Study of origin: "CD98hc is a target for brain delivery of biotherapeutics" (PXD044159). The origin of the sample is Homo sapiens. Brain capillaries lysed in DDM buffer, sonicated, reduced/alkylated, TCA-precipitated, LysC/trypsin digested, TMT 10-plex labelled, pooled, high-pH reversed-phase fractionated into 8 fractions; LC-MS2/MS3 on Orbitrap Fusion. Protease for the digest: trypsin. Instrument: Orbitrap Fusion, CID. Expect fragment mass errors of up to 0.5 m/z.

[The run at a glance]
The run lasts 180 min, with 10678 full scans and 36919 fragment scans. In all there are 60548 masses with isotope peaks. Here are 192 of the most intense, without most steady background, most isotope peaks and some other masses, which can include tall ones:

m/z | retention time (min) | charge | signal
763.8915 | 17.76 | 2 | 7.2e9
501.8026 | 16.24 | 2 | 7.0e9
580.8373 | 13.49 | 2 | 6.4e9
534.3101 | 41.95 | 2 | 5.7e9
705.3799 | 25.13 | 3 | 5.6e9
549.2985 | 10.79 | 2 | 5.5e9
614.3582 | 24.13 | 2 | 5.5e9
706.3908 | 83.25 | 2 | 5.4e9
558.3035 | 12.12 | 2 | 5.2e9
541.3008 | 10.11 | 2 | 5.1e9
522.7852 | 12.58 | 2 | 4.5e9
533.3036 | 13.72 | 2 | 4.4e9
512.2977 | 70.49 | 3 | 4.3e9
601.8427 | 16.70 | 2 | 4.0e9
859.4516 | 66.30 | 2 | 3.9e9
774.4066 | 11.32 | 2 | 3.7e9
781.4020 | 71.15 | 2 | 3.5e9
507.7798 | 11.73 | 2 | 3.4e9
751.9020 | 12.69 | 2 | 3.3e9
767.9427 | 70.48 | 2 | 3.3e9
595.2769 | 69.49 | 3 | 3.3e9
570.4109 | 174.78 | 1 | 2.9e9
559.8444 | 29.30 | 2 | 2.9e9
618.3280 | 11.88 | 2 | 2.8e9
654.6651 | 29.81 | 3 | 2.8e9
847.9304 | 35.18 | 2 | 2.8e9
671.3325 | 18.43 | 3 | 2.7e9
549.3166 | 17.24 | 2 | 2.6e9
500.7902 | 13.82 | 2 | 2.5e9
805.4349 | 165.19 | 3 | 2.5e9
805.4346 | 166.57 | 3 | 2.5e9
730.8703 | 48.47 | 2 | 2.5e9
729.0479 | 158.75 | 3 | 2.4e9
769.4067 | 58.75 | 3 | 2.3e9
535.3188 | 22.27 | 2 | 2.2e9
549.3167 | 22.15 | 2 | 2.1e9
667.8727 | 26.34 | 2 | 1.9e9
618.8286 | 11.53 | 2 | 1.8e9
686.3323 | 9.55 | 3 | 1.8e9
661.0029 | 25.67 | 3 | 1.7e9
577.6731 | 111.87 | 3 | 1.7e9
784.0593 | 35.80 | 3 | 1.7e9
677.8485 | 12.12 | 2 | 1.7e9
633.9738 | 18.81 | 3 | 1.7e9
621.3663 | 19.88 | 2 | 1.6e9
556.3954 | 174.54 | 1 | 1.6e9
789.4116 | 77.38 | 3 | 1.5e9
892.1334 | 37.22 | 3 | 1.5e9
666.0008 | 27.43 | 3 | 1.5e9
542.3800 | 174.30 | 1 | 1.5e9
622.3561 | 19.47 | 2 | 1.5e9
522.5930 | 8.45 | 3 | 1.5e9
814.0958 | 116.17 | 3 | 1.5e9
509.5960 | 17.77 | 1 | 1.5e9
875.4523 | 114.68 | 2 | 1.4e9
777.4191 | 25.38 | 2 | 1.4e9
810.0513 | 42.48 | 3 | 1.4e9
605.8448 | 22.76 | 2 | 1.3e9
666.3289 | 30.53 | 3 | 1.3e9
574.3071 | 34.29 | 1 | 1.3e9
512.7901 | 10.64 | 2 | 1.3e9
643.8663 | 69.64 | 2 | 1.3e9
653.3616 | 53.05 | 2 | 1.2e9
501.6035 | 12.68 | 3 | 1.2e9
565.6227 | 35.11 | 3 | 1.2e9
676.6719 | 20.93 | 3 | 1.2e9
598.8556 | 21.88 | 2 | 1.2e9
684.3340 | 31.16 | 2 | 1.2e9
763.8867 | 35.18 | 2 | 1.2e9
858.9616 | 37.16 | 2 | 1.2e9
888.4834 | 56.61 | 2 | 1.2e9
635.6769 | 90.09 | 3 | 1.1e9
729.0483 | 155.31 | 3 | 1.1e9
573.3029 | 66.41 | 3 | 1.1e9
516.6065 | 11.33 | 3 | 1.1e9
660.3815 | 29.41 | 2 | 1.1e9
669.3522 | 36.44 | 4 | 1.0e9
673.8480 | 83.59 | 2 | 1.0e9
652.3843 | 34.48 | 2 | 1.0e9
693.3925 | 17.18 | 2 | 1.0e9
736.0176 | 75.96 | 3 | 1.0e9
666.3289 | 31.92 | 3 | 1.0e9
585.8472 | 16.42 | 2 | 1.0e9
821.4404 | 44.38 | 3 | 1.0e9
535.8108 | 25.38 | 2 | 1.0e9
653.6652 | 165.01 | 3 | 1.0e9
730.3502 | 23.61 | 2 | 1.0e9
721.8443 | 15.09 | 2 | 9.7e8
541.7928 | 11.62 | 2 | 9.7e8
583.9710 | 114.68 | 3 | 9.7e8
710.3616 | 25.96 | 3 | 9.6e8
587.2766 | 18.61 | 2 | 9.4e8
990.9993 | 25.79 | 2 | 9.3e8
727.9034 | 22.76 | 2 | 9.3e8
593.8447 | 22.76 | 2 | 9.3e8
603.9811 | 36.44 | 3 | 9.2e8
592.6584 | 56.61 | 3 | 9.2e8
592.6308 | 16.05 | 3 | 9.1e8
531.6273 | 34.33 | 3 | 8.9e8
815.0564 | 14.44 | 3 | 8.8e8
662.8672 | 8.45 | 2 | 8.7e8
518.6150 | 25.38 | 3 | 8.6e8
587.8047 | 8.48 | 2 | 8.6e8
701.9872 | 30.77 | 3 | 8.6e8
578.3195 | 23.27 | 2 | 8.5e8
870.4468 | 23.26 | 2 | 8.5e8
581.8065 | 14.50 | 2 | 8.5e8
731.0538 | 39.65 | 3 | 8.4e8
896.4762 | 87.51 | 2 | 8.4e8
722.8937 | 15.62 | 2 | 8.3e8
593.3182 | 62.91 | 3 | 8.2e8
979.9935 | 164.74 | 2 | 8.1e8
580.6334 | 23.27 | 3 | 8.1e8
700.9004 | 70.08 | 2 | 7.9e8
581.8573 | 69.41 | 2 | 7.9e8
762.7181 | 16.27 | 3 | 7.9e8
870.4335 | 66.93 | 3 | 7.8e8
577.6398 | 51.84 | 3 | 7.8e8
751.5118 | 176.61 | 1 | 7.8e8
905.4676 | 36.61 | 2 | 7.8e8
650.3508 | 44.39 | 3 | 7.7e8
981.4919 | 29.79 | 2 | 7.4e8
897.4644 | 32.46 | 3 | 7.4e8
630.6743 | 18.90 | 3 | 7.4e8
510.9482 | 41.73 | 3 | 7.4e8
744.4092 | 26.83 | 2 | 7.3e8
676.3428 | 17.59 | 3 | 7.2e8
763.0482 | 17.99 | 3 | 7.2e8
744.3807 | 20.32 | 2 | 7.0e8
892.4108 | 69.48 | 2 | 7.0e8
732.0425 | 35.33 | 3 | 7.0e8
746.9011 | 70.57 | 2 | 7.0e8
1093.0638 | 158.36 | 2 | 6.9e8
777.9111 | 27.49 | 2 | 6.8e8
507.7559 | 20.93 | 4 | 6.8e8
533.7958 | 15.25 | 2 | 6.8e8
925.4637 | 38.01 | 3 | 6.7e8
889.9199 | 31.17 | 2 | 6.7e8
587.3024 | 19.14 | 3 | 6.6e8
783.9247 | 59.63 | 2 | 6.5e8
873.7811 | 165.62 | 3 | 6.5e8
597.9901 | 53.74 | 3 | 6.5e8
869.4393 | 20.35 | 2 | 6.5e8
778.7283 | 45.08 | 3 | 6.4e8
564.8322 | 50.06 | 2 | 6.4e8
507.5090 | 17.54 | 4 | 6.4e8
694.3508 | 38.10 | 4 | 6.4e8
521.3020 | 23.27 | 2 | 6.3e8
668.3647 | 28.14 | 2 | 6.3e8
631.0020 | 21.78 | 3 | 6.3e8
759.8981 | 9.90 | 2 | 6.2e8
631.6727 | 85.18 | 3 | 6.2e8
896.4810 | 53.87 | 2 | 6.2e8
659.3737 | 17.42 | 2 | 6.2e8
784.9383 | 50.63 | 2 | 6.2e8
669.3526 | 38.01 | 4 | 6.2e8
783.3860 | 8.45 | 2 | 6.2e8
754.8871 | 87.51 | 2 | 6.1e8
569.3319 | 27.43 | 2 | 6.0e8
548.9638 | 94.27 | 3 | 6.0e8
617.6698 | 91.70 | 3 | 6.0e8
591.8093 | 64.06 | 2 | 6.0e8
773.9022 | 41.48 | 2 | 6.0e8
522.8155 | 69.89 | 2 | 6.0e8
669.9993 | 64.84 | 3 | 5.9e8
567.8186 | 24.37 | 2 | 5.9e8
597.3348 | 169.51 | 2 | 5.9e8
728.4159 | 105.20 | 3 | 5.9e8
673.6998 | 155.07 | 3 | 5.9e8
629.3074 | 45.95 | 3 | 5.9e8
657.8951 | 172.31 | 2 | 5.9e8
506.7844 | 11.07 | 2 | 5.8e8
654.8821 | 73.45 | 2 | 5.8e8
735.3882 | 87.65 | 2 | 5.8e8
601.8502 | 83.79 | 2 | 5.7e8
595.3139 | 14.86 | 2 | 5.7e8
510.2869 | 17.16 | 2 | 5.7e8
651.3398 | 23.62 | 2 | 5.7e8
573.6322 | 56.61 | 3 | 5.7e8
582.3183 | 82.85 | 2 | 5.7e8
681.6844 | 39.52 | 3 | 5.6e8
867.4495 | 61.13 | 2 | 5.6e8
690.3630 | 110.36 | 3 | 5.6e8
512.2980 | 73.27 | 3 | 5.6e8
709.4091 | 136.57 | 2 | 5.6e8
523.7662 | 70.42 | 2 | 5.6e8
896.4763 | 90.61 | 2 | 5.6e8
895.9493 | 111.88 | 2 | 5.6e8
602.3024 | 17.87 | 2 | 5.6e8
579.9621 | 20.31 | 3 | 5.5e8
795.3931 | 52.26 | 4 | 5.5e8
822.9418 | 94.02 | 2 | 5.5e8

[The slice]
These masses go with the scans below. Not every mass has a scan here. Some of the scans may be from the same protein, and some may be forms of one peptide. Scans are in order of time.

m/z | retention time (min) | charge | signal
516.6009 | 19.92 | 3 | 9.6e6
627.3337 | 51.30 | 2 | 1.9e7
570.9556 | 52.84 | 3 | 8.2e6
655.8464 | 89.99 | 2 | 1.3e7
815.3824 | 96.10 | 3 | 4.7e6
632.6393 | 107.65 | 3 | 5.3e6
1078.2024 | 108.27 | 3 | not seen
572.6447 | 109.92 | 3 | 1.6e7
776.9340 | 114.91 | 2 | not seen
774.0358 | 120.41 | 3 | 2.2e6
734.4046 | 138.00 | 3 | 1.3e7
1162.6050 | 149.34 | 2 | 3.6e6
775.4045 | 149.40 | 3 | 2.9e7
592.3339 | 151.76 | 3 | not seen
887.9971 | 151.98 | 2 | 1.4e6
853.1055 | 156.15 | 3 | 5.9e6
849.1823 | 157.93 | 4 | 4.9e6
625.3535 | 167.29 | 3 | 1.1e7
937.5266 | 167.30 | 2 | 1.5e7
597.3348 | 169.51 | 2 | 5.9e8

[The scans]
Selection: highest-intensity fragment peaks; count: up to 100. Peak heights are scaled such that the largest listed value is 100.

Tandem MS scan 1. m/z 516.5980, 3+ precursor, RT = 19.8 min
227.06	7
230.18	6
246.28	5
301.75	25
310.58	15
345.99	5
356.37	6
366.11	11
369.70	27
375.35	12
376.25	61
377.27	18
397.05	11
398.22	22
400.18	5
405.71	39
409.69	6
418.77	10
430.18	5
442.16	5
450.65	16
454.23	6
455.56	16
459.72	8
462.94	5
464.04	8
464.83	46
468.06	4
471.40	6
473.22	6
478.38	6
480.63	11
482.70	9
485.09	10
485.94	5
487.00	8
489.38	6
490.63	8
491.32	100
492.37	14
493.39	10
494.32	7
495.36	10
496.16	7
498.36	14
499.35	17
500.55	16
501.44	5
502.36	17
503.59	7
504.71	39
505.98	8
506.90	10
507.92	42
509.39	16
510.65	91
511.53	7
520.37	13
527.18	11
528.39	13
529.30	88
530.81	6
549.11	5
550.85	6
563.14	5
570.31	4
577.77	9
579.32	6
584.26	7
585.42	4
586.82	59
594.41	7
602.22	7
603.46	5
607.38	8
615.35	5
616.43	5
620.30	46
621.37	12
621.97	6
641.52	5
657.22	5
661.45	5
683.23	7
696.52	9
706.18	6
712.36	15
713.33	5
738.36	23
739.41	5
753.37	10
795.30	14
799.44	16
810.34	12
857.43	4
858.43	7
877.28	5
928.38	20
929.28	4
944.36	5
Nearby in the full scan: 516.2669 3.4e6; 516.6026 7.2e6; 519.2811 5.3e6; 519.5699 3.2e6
Peaks accounted for:
376.25 → y1
491.32 → y2
620.30 → y3
375.35 → y4^2
418.77 → y5^2
227.06 → b2
712.36 → b7
799.44 → b8
400.18 → b8^2
928.38 → b9
464.83 → b9^2
586.82 → b11^2
577.77 → b11-H2O^2
510.65 → prec-H2O^3
377.27 → y1 13C
621.37 → y3 13C
713.33 → b7 13C
929.28 → b9 13C
Hits:
1. IIHGAGYSEEDK[+229.1629]	very likely
From: Guanine nucleotide-binding protein subunit alpha-11 (GNA11, P29992)

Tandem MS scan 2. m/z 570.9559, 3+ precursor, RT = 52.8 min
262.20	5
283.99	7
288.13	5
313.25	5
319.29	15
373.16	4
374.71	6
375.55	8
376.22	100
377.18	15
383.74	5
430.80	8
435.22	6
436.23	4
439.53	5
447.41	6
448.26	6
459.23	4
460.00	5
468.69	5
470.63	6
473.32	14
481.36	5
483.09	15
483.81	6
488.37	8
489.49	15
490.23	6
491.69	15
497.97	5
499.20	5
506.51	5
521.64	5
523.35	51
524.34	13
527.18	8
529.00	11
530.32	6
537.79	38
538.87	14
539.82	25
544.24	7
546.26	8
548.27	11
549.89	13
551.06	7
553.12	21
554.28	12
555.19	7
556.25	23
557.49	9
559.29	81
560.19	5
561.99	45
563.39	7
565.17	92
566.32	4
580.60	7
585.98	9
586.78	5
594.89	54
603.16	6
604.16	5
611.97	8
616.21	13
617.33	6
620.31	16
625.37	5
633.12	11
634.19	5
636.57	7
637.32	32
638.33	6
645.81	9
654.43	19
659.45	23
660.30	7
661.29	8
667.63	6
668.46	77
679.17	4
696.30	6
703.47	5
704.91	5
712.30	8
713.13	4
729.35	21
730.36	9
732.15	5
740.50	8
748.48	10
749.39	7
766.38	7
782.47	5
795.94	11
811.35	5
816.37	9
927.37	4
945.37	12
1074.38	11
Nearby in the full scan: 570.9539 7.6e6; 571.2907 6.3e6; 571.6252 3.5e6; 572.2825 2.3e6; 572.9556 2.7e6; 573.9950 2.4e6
Peaks accounted for:
376.22 → y1
523.35 → y2
637.32 → y3
319.29 → y3^2
766.38 → y4
491.69 → y6^2
548.27 → y7^2
616.21 → b5
729.35 → b6
816.37 → b7
945.37 → b8
473.32 → b8^2
1074.38 → b9
537.79 → b9^2
594.89 → b10^2
668.46 → b11^2
620.31 → y3-NH3
499.20 → b4-H2O
927.37 → b8-H2O
659.45 → b11-H2O^2
565.17 → prec-H2O^3
377.18 → y1 13C
524.34 → y2 13C
617.33 → b5 13C
638.33 → y3 13C
730.36 → b6 13C
Hits:
1. YSHEVLSEENFK[+229.1629]	near certain
From: Zinc finger CCCH-type antiviral protein 1 (ZC3HAV1, Q7Z2W4)

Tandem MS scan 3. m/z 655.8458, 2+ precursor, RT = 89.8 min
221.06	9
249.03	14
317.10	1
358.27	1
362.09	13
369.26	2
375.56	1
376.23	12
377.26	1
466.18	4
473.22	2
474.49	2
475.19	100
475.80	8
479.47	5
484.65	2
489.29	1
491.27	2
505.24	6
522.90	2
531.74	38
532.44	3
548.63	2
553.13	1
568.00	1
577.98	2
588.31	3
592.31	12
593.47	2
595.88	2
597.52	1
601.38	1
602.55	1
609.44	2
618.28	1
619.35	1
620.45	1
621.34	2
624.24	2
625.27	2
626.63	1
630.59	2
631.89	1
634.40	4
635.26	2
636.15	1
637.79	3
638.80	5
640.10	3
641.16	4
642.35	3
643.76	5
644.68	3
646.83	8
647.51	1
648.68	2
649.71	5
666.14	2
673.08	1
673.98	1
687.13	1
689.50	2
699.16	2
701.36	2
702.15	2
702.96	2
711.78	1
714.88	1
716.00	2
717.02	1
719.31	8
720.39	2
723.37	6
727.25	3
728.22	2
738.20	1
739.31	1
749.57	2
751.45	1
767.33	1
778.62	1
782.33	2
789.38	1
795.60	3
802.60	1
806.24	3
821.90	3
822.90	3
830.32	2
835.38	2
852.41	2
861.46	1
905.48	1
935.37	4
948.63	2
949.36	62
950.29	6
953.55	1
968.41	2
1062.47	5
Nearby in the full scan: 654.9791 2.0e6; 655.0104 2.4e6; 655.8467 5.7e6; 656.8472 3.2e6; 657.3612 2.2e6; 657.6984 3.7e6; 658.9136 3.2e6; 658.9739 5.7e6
Peaks accounted for:
376.23 → y1
505.24 → y2
592.31 → y3
723.37 → y4
949.36 → y6
475.19 → y6^2
1062.47 → y7
531.74 → y7^2
249.03 → b2
362.09 → b3
588.31 → b5
719.31 → b6
806.24 → b7
935.37 → b8
835.38 → y5-NH3
701.36 → b6-H2O
221.06 → a2
646.83 → prec-H2O^2
377.26 → y1 13C
593.47 → y3 13C
720.39 → b6 13C
950.29 → y6 13C
Hits:
1. TFLPEMSEK[+229.1629]	near certain
From: NADH dehydrogenase [ubiquinone] 1 alpha subcomplex subunit 10, mitochondrial (NDUFA10, O95299)

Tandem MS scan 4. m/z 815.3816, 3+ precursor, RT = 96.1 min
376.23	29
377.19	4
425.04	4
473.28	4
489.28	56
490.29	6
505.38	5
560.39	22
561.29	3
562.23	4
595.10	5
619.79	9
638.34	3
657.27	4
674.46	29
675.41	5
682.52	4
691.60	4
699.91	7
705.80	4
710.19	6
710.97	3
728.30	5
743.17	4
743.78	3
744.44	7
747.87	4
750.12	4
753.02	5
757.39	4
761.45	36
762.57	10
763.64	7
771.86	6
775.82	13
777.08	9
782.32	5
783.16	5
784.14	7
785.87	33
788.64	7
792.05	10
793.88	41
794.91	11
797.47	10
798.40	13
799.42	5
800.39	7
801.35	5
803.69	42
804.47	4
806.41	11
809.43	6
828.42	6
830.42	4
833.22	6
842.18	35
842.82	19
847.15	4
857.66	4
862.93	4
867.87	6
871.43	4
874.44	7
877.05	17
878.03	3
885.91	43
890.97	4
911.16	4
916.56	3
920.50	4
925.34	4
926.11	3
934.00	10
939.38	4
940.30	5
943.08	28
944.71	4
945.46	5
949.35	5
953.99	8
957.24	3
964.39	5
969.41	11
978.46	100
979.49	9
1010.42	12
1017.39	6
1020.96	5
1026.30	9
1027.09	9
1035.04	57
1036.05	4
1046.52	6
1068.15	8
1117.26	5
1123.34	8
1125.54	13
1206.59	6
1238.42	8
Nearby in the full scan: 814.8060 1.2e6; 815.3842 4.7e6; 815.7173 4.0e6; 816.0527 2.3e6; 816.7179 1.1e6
Peaks accounted for:
376.23 → y1
489.28 → y2
560.39 → y3
674.46 → y4
761.45 → y5
1046.52 → y8
1206.59 → y9
953.99 → y15^2
1125.54 → y18^2
425.04 → b4
710.19 → b7
1010.42 → b9
1238.42 → b11
619.79 → b11^2
728.30 → b13^2
785.87 → b14^2
842.18 → b15^2
885.91 → b16^2
943.08 → b17^2
978.46 → b18^2
1035.04 → b19^2
744.44 → y5-NH3
877.05 → b16-H2O^2
934.00 → b17-H2O^2
969.41 → b18-H2O^2
377.19 → y1 13C
490.29 → y2 13C
561.29 → y3 13C
675.41 → y4 13C
762.57 → y5 13C
Hits:
1. GHDDLGDHYLDC[+57.0215]GDLSNALK[+229.1629]	near certain
From: COP9 signalosome complex subunit 1 (GPS1, Q13098)

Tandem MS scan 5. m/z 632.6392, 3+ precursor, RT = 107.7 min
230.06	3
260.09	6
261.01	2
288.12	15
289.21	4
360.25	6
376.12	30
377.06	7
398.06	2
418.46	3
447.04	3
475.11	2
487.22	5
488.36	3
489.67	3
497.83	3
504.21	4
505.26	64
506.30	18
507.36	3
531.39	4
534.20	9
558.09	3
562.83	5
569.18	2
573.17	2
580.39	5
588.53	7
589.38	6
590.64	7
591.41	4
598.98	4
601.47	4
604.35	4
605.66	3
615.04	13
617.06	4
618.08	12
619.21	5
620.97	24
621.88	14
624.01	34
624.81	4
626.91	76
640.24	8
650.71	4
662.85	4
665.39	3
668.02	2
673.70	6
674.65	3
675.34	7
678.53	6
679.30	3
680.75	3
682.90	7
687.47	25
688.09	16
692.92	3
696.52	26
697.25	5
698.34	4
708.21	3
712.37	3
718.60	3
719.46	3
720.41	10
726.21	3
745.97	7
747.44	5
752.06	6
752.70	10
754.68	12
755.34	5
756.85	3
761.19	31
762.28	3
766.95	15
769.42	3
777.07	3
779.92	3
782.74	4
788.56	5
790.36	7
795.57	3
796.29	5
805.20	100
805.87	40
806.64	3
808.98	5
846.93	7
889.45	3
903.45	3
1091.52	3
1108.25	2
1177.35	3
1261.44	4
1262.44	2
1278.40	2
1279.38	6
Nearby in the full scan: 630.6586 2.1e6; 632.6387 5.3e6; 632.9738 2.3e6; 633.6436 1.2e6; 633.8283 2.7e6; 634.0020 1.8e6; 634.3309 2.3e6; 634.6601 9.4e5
Peaks accounted for:
376.12 → y1
505.26 → y2
618.08 → y3
719.46 → y4
754.68 → y10^2
805.20 → y11^2
288.12 → b2
504.21 → b4
1177.35 → b9
1278.40 → b10
761.19 → b12^2
615.04 → y8-NH3^2
687.47 → b11-H2O^2
260.09 → a2
696.52 → b11^2 or y9^2
626.91 → prec-H2O^3
377.06 → y1 13C
506.30 → y2 13C
619.21 → y3 13C
Hits:
1. TWTDFEHMETIEK[+229.1629]	near certain
From: Zinc finger CCCH-type antiviral protein 1 (ZC3HAV1, Q7Z2W4)

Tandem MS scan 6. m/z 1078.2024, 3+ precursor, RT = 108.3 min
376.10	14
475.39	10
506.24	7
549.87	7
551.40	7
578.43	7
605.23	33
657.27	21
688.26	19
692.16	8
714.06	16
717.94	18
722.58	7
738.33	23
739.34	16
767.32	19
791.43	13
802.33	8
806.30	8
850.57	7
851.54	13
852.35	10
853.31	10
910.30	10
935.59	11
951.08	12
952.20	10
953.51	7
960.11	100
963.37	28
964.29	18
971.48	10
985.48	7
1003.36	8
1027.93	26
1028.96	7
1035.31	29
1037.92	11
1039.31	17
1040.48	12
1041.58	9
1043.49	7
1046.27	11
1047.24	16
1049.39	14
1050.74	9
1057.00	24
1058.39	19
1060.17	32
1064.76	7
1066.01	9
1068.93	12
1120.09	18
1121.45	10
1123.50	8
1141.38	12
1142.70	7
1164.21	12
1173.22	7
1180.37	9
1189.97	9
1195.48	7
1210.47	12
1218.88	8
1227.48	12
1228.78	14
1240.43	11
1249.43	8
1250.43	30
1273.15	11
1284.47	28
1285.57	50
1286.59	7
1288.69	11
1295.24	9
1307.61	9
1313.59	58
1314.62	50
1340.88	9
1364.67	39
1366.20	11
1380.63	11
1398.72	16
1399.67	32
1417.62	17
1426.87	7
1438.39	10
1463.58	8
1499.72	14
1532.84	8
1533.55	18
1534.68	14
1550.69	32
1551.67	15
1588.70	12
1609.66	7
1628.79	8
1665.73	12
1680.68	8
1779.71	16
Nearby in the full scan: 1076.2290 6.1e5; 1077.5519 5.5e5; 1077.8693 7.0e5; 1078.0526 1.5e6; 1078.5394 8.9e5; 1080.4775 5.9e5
Peaks accounted for:
376.10 → y1
688.26 → y5
802.33 → y6
551.40 → y9^2
1313.59 → y11
657.27 → y11^2
1426.87 → y12
714.06 → y12^2
806.30 → y14^2
1027.93 → y19^2
1533.55 → b13
960.11 → b17^2
1066.01 → b19^2
1364.67 → b25^2
1399.67 → b26^2
1680.68 → y15-H2O
951.08 → b17-H2O^2
1057.00 → b19-H2O^2
1314.62 → y11 13C
1534.68 → b13 13C
Hits:
1. [+229.1629]-EEGSLSDTEADAVSGQLPDPTTNPSAGK[+229.1629] at M+1	very likely
From: Leucine-rich repeat-containing protein 47 (LRRC47, Q8N1G4)

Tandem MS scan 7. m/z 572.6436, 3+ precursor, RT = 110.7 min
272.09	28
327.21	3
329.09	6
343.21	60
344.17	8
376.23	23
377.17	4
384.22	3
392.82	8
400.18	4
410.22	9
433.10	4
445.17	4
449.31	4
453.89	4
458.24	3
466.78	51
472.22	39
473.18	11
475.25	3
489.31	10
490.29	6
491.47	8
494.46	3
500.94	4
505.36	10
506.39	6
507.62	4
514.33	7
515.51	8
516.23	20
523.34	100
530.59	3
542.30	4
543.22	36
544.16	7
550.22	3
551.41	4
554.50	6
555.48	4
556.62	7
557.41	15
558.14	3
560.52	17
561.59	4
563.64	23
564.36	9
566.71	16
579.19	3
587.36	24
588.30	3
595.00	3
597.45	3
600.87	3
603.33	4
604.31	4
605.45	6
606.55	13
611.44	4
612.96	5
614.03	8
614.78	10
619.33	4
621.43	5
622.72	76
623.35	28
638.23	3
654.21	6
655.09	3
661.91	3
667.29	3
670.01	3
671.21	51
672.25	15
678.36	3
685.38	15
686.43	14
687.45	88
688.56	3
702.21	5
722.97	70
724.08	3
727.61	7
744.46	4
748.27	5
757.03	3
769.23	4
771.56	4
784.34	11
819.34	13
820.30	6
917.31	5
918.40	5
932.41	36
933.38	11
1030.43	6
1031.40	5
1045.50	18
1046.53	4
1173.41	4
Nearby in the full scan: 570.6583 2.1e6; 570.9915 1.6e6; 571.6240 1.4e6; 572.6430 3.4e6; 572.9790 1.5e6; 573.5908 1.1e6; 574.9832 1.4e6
Peaks accounted for:
272.09 → y2
343.21 → y3
472.22 → y4
543.22 → y5
671.21 → y6
784.34 → y7
449.31 → y8^2
619.33 → b3
748.27 → b4
819.34 → b5
410.22 → b5^2
932.41 → b6
466.78 → b6^2
1045.50 → b7
523.34 → b7^2
587.36 → b8^2
622.72 → b9^2
687.45 → b10^2
722.97 → b11^2
566.71 → prec-H2O^3
473.18 → y4 13C
544.16 → y5 13C
672.25 → y6 13C
820.30 → b5 13C
933.38 → b6 13C
1046.53 → b7 13C
Hits:
1. [+229.1629]-PYEEALLQAEAPR	near certain
From: Spliceosome associated factor 3, U4/U6 recycling protein (SART3, Q15020)

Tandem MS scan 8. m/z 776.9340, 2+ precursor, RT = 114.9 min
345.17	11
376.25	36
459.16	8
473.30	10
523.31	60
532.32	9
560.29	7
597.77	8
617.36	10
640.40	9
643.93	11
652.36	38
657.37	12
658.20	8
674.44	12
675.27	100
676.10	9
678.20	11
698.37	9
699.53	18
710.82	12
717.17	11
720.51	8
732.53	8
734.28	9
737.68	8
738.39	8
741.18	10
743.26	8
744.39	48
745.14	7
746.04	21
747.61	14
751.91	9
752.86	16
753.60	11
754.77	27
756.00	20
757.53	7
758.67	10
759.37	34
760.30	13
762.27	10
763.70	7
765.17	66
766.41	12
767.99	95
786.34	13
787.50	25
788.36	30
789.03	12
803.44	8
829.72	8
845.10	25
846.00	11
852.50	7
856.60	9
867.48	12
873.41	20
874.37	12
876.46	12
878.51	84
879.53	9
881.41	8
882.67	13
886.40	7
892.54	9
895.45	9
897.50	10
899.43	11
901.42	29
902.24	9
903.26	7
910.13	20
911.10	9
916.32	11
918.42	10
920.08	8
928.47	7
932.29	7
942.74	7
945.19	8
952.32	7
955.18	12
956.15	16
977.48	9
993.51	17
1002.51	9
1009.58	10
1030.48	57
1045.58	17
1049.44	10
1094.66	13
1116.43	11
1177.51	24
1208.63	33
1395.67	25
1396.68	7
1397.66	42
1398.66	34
Peaks accounted for:
376.25 → y1
523.31 → y2
652.36 → y3
878.51 → y5
993.51 → y6
1094.66 → y7
1208.63 → y8
345.17 → b1
459.16 → b2
560.29 → b3
675.27 → b4
788.36 → b5
901.42 → b6
1030.48 → b7
1177.51 → b8
532.32 → a3
1002.51 → a7
767.99 → prec-H2O^2
676.10 → b4 13C
879.53 → y5 13C
902.24 → b6 13C
Hits:
1. [+229.1629]-DNTDLIEFK[+229.1629]	near certain
From: Arylamine N-acetyltransferase 1 (NAT1, P18440)

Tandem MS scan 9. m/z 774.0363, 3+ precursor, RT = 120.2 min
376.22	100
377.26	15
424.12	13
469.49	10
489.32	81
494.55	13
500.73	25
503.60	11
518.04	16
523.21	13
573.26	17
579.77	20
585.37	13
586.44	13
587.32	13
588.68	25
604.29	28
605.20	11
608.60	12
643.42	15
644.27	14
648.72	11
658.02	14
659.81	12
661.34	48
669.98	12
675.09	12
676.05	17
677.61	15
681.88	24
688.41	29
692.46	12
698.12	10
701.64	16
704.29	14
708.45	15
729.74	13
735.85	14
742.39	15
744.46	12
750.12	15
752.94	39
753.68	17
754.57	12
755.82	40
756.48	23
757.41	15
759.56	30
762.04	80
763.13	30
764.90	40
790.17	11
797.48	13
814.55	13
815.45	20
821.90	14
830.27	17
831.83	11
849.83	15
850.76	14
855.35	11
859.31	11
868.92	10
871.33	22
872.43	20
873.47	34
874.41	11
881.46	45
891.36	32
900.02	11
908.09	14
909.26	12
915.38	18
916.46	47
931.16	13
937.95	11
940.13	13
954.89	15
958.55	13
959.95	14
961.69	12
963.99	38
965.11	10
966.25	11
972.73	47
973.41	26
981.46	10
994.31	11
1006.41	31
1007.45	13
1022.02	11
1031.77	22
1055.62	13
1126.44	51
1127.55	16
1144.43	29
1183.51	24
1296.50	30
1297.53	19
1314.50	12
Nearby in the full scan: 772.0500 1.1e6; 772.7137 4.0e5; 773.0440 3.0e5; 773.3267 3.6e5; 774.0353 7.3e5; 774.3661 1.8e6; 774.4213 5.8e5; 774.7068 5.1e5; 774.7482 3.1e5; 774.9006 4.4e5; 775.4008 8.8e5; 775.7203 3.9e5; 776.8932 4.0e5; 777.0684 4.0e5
Peaks accounted for:
376.22 → y1
489.32 → y2
604.29 → y3
661.34 → y4
891.36 → y6
1006.41 → y7
681.88 → y10^2
755.82 → y11^2
881.46 → y13^2
931.16 → y14^2
981.46 → y15^2
1144.43 → b9
1314.50 → b11
658.02 → b11^2
830.27 → b14^2
916.46 → b16^2
972.73 → b17^2
587.32 → y3-NH3
1126.44 → b9-H2O
1296.50 → b11-H2O
963.99 → b17-H2O^2
377.26 → y1 13C
605.20 → y3 13C
1007.45 → y7 13C
1127.55 → b9-H2O 13C
1297.53 → b11-H2O 13C
Hits:
1. EQTTVDHFWGLDDDGDLK[+229.1629]	near certain
From: Isoform 3 of SUN domain-containing protein 1 (SUN1, O94901-3) (or a close relative)

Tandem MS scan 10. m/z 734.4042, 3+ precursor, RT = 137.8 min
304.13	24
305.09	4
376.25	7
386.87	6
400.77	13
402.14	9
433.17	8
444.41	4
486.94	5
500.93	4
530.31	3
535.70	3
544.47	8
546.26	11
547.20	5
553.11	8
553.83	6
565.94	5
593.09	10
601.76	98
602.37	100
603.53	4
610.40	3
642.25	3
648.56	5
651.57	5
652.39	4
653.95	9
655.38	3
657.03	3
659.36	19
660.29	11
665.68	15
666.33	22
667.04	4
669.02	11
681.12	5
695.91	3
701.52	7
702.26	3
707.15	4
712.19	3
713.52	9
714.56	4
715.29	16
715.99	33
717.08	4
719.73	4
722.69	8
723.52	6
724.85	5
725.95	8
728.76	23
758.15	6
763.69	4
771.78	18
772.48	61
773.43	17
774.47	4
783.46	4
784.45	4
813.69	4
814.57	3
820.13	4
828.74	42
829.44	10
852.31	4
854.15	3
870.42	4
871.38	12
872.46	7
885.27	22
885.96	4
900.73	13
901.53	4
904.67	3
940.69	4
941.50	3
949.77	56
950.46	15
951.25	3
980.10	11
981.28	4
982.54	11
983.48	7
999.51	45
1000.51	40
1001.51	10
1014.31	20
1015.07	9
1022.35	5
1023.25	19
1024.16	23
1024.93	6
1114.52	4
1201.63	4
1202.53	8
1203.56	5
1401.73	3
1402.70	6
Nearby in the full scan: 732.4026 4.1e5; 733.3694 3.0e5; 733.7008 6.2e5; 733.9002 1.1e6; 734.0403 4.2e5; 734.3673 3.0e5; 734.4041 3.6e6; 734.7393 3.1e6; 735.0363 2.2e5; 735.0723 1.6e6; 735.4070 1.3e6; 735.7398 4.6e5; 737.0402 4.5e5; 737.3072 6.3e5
Peaks accounted for:
304.13 → y2
433.17 → y3
546.26 → y4
659.36 → y5
772.48 → y6
871.38 → y7
999.51 → y8
1114.52 → y9
1201.63 → y10
1401.73 → y12
701.52 → y12^2
900.73 → y15^2
402.14 → b2
400.77 → b5^2
1202.53 → b9
666.33 → b10^2
715.29 → b11^2
771.78 → b12^2
828.74 → b13^2
885.27 → b14^2
949.77 → b15^2
1014.31 → b16^2
870.42 → b6-NH3
530.31 → a3
601.76 → b9^2 or y10^2
982.54 → b7-H2O or y8-NH3
728.76 → prec-H2O^3
547.20 → y4 13C
660.29 → y5 13C
773.43 → y6 13C
872.46 → y7 13C
1203.56 → b9 13C
Hits:
1. [+229.1629]-GDRIESLSDQVLLLEER	near certain
From: Epidermal growth factor-like protein 8 (EGFL8, Q99944)

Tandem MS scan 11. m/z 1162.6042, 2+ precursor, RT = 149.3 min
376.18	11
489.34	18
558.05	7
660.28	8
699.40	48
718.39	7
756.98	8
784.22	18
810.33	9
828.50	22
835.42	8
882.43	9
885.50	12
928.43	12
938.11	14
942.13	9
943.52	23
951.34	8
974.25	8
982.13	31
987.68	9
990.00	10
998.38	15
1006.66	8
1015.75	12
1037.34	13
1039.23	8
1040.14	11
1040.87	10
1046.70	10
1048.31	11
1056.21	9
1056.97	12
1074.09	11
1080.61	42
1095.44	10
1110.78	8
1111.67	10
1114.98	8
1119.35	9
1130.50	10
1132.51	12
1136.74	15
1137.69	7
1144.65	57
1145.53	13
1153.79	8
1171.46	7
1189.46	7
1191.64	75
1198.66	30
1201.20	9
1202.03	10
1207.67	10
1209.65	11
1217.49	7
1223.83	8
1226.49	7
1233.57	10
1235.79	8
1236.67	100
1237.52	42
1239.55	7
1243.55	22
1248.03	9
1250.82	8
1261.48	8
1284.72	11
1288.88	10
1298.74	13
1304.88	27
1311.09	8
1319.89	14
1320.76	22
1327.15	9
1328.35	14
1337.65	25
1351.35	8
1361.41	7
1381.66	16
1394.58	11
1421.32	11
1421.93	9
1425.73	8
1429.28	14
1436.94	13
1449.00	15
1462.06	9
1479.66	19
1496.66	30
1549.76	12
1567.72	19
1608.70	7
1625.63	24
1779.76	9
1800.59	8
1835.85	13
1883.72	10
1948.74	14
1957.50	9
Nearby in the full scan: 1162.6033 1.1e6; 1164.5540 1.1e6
Peaks accounted for:
376.18 → y1
489.34 → y2
699.40 → y4
828.50 → y5
943.52 → y6
1080.61 → y7
1209.65 → y8
1337.65 → y9
1567.72 → y11
885.50 → y13^2
942.13 → y14^2
1056.21 → y16^2
1381.66 → b12
1496.66 → b13
1625.63 → b14
1835.85 → b16
1191.64 → y8-H2O
1549.76 → y11-H2O
1226.49 → b11-H2O
1479.66 → b13-NH3
1608.70 → b14-NH3
1153.79 → prec-H2O^2
Hits:
1. NVDLLSDMVQEHDEPILK[+229.1629]	near certain
From: Nucleosome assembly protein 1-like 1 (NAP1L1, P55209)

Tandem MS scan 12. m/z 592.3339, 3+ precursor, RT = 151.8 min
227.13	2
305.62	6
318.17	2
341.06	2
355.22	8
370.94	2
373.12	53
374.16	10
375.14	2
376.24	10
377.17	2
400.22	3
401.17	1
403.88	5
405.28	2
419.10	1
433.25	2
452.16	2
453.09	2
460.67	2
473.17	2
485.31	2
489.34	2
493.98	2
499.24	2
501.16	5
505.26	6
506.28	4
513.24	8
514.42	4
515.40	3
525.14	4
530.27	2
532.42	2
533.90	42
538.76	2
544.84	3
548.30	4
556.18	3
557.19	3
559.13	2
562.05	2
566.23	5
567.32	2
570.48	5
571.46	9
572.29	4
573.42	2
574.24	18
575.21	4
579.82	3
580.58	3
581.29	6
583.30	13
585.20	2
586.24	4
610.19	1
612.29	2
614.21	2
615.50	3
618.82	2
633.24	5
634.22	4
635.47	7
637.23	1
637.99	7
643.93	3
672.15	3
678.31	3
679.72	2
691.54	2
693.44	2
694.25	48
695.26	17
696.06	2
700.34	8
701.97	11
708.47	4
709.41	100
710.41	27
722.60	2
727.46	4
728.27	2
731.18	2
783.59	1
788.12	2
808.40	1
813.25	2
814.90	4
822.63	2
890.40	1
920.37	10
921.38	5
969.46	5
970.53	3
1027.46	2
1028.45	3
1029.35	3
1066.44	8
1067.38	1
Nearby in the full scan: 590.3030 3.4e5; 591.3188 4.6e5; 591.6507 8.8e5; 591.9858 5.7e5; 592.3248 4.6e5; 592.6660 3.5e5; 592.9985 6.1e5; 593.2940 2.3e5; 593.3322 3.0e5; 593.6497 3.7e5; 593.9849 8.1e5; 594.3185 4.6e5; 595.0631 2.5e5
Peaks accounted for:
373.12 → y3
501.16 → y4
969.46 → y8
1066.44 → y9
533.90 → y9^2
400.22 → b2
513.24 → b3
709.41 → b5
581.29 → b9^2
701.97 → b11^2
814.90 → b13^2
574.24 → y10-H2O^2
374.16 → y3 13C
710.41 → b5 13C
970.53 → y8 13C
1067.38 → y9 13C
Hits:
1. [+229.1629]-AVLPVPPEELQPEQ	near certain
From: Epidermal growth factor-like protein 8 (EGFL8, Q99944)

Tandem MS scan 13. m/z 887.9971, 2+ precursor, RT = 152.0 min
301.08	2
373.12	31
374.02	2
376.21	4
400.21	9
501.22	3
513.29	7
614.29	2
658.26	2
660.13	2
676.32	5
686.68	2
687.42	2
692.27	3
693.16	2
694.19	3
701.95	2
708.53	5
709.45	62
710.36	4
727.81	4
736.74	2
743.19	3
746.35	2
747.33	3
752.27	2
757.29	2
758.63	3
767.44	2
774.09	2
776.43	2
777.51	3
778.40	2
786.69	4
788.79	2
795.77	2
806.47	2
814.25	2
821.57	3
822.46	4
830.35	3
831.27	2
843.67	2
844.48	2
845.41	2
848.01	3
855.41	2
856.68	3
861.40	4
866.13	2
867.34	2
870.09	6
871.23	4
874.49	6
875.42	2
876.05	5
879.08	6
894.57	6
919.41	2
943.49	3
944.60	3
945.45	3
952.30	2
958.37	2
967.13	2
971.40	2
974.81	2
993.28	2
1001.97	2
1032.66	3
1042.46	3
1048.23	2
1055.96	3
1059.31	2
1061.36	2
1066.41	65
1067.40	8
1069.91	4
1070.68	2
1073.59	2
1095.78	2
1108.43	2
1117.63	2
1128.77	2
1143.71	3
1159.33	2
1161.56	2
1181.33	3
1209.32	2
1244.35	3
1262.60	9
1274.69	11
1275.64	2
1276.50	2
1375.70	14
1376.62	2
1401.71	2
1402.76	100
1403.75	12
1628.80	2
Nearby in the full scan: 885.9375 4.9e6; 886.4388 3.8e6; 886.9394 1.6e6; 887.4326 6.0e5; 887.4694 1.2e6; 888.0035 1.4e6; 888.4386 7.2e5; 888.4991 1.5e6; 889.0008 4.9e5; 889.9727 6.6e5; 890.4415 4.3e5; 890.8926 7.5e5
Same neutral mass as scan 12, in a different charge state and at about the same time. The peaks in common include scan 12's b2, b3, b5, y3, y4 and y9.
Peaks accounted for:
373.12 → y3
501.22 → y4
614.29 → y5
743.19 → y6
1066.41 → y9
1262.60 → y11
1375.70 → y12
400.21 → b2
513.29 → b3
709.45 → b5
1032.66 → b8
1161.56 → b9
1274.69 → b10
1402.76 → b11
855.41 → y7-NH3
1143.71 → b9-H2O
879.08 → prec-H2O^2
374.02 → y3 13C
710.36 → b5 13C
1067.40 → y9 13C
1275.64 → b10 13C
1376.62 → y12 13C
1403.75 → b11 13C
Hits:
1. [+229.1629]-AVLPVPPEELQPEQ	near certain
From: Epidermal growth factor-like protein 8 (EGFL8, Q99944)

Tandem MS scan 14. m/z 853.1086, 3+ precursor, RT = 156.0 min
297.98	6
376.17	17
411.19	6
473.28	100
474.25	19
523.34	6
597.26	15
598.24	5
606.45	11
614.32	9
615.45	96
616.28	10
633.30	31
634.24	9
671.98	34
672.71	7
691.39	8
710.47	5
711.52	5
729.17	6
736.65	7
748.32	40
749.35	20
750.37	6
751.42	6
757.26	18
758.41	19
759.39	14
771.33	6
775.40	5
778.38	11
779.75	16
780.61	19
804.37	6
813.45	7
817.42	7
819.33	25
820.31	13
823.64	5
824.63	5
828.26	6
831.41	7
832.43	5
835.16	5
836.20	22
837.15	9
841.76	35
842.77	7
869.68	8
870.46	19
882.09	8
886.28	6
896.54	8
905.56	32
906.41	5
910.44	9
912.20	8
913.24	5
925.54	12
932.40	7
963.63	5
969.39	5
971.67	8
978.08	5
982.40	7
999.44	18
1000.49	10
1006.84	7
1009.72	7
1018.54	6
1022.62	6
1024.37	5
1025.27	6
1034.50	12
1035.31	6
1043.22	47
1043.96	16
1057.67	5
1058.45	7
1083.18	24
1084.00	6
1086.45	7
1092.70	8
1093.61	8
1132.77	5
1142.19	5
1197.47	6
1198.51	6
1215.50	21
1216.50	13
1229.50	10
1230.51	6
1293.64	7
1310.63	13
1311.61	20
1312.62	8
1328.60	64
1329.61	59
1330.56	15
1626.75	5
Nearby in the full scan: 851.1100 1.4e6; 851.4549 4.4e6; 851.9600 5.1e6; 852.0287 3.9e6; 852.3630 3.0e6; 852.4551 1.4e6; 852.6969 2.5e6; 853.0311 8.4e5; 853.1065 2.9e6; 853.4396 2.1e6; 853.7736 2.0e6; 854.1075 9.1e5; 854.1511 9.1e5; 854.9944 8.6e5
Peaks accounted for:
376.17 → y1
473.28 → y2
633.30 → y3
748.32 → y4
819.33 → y5
932.40 → y6
1229.50 → y9
615.45 → y9^2
671.98 → y10^2
779.75 → y12^2
836.20 → y13^2
758.41 → b7
886.28 → b8
999.44 → b9
1086.45 → b10
1215.50 → b11
1328.60 → b12
813.45 → b15^2
905.56 → b17^2
1043.22 → b19^2
982.40 → b9-NH3
1197.47 → b11-H2O
1310.63 → b12-H2O
1311.61 → b12-NH3
804.37 → b15-H2O^2
896.54 → b17-H2O^2
474.25 → y2 13C
634.24 → y3 13C
749.35 → y4 13C
820.31 → y5 13C
1000.49 → b9 13C
1216.50 → b11 13C
1230.51 → y9 13C
1312.62 → b12-NH3 13C
1329.61 → b12 13C
Hits:
1. TLDLSNNQLSEIPAELADC[+57.0215]PK[+229.1629]	near certain
From: Leucine-rich repeat-containing protein 47 (LRRC47, Q8N1G4)

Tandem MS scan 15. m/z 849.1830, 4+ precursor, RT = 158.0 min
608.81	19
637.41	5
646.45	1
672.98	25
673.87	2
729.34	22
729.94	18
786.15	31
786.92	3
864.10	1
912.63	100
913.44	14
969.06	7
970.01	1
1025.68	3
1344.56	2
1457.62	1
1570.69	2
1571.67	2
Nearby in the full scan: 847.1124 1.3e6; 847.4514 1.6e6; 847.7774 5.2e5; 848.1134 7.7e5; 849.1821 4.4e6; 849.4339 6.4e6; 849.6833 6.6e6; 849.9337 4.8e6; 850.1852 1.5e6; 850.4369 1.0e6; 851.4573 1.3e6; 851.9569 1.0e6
Peaks accounted for:
912.63 → y15^2
608.81 → y15^3
969.06 → y16^2
1025.68 → y17^2
637.41 → b12^2
1344.56 → b13
672.98 → b13^2
1457.62 → b14
729.34 → b14^2
1570.69 → b15
786.15 → b15^2
1571.67 → b15 13C
Hits:
1. SPEEGAETPVYLALLPPDAEGPHGQFVSEK[+229.1629]	toss-up
From: Carbonyl reductase [NADPH] 1 (CBR1, P16152), if the peptide is right

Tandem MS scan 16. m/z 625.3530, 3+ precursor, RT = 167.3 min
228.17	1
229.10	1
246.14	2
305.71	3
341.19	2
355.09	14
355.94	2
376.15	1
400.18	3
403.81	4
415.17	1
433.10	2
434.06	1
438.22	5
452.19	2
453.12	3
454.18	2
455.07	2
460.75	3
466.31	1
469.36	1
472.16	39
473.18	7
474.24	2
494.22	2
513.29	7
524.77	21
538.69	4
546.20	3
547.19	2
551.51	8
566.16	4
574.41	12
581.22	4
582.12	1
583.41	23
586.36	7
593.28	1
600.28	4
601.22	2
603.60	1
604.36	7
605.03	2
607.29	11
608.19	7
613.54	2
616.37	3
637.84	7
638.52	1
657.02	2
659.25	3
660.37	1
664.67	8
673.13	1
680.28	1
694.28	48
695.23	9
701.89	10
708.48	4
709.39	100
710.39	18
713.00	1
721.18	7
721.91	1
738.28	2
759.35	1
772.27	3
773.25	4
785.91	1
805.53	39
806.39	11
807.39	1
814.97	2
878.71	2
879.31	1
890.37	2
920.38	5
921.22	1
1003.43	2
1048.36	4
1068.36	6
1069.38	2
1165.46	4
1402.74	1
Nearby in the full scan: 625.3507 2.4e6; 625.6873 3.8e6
Against scan 12, the neutral mass is about 99.06 Da heavier. The peaks in common include that scan's b2, b3, b5, b9^2, b11^2 and b13^2. Shifted by that mass, divided by the ion's charge: scan 12's y3 to 472.16 (y4 here), y4 to 600.28 (y5 here), y8 to 1068.36 (y9 here), y9 to 1165.46 (y10 here), y9^2 to 583.41 (y10^2 here).
Peaks accounted for:
246.14 → y2
472.16 → y4
600.28 → y5
1068.36 → y9
1165.46 → y10
583.41 → y10^2
400.18 → b2
513.29 → b3
709.39 → b5
355.09 → b5^2
452.19 → b7^2
581.22 → b9^2
637.84 → b10^2
1402.74 → b11
701.89 → b11^2
814.97 → b13^2
574.41 → y10-H2O^2
473.18 → y4 13C
601.22 → y5 13C
710.39 → b5 13C
1069.38 → y9 13C
Hits:
1. [+229.1629]-AVLPVPPEELQPEQV	near certain
From: Epidermal growth factor-like protein 8 (EGFL8, Q99944)

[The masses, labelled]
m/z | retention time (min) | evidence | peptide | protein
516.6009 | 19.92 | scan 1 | IIHGAGYSEEDK[+229.1629] | GNA11
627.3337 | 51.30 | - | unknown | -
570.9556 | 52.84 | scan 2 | YSHEVLSEENFK[+229.1629] | ZC3HAV1
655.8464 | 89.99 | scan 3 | TFLPEMSEK[+229.1629] | NDUFA10
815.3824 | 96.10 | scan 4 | GHDDLGDHYLDC[+57.0215]GDLSNALK[+229.1629] | GPS1
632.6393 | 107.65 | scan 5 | TWTDFEHMETIEK[+229.1629] | ZC3HAV1
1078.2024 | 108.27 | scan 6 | [+229.1629]-EEGSLSDTEADAVSGQLPDPTTNPSAGK[+229.1629] at M+1 | LRRC47
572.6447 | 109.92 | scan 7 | [+229.1629]-PYEEALLQAEAPR | SART3
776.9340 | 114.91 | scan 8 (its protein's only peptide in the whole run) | [+229.1629]-DNTDLIEFK[+229.1629] | NAT1 (rests on one peptide)
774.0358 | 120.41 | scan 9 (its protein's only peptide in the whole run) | EQTTVDHFWGLDDDGDLK[+229.1629] | SUN1 (or a close relative) (rests on one peptide)
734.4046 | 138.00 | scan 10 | [+229.1629]-GDRIESLSDQVLLLEER | EGFL8
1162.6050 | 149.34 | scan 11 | NVDLLSDMVQEHDEPILK[+229.1629] | NAP1L1
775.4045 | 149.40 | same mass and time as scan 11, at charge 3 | NVDLLSDMVQEHDEPILK[+229.1629] | NAP1L1
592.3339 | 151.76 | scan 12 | [+229.1629]-AVLPVPPEELQPEQ | EGFL8
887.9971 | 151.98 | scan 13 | [+229.1629]-AVLPVPPEELQPEQ | EGFL8
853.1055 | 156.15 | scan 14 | TLDLSNNQLSEIPAELADC[+57.0215]PK[+229.1629] | LRRC47
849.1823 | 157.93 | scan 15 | SPEEGAETPVYLALLPPDAEGPHGQFVSEK[+229.1629] (uncertain) | CBR1, if the peptide is right
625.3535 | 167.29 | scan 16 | [+229.1629]-AVLPVPPEELQPEQV | EGFL8
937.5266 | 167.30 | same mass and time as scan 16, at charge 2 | [+229.1629]-AVLPVPPEELQPEQV | EGFL8
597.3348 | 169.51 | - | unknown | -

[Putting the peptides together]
- Scans 2 and 5: 2 peptides of Zinc finger CCCH-type antiviral protein 1 (ZC3HAV1, Q7Z2W4). These scans cover residues 108-119 and 545-557 of its 902 residues.
- Scans 6 and 14: 2 peptides of Leucine-rich repeat-containing protein 47 (LRRC47, Q8N1G4). These scans cover residues 206-226 and 515-542 of its 583 residues.
- Scans 10, 12, 13 and 16: 3 peptides of Epidermal growth factor-like protein 8 (EGFL8, Q99944). These scans cover residues 238-252 and 259-275 of its 293 residues.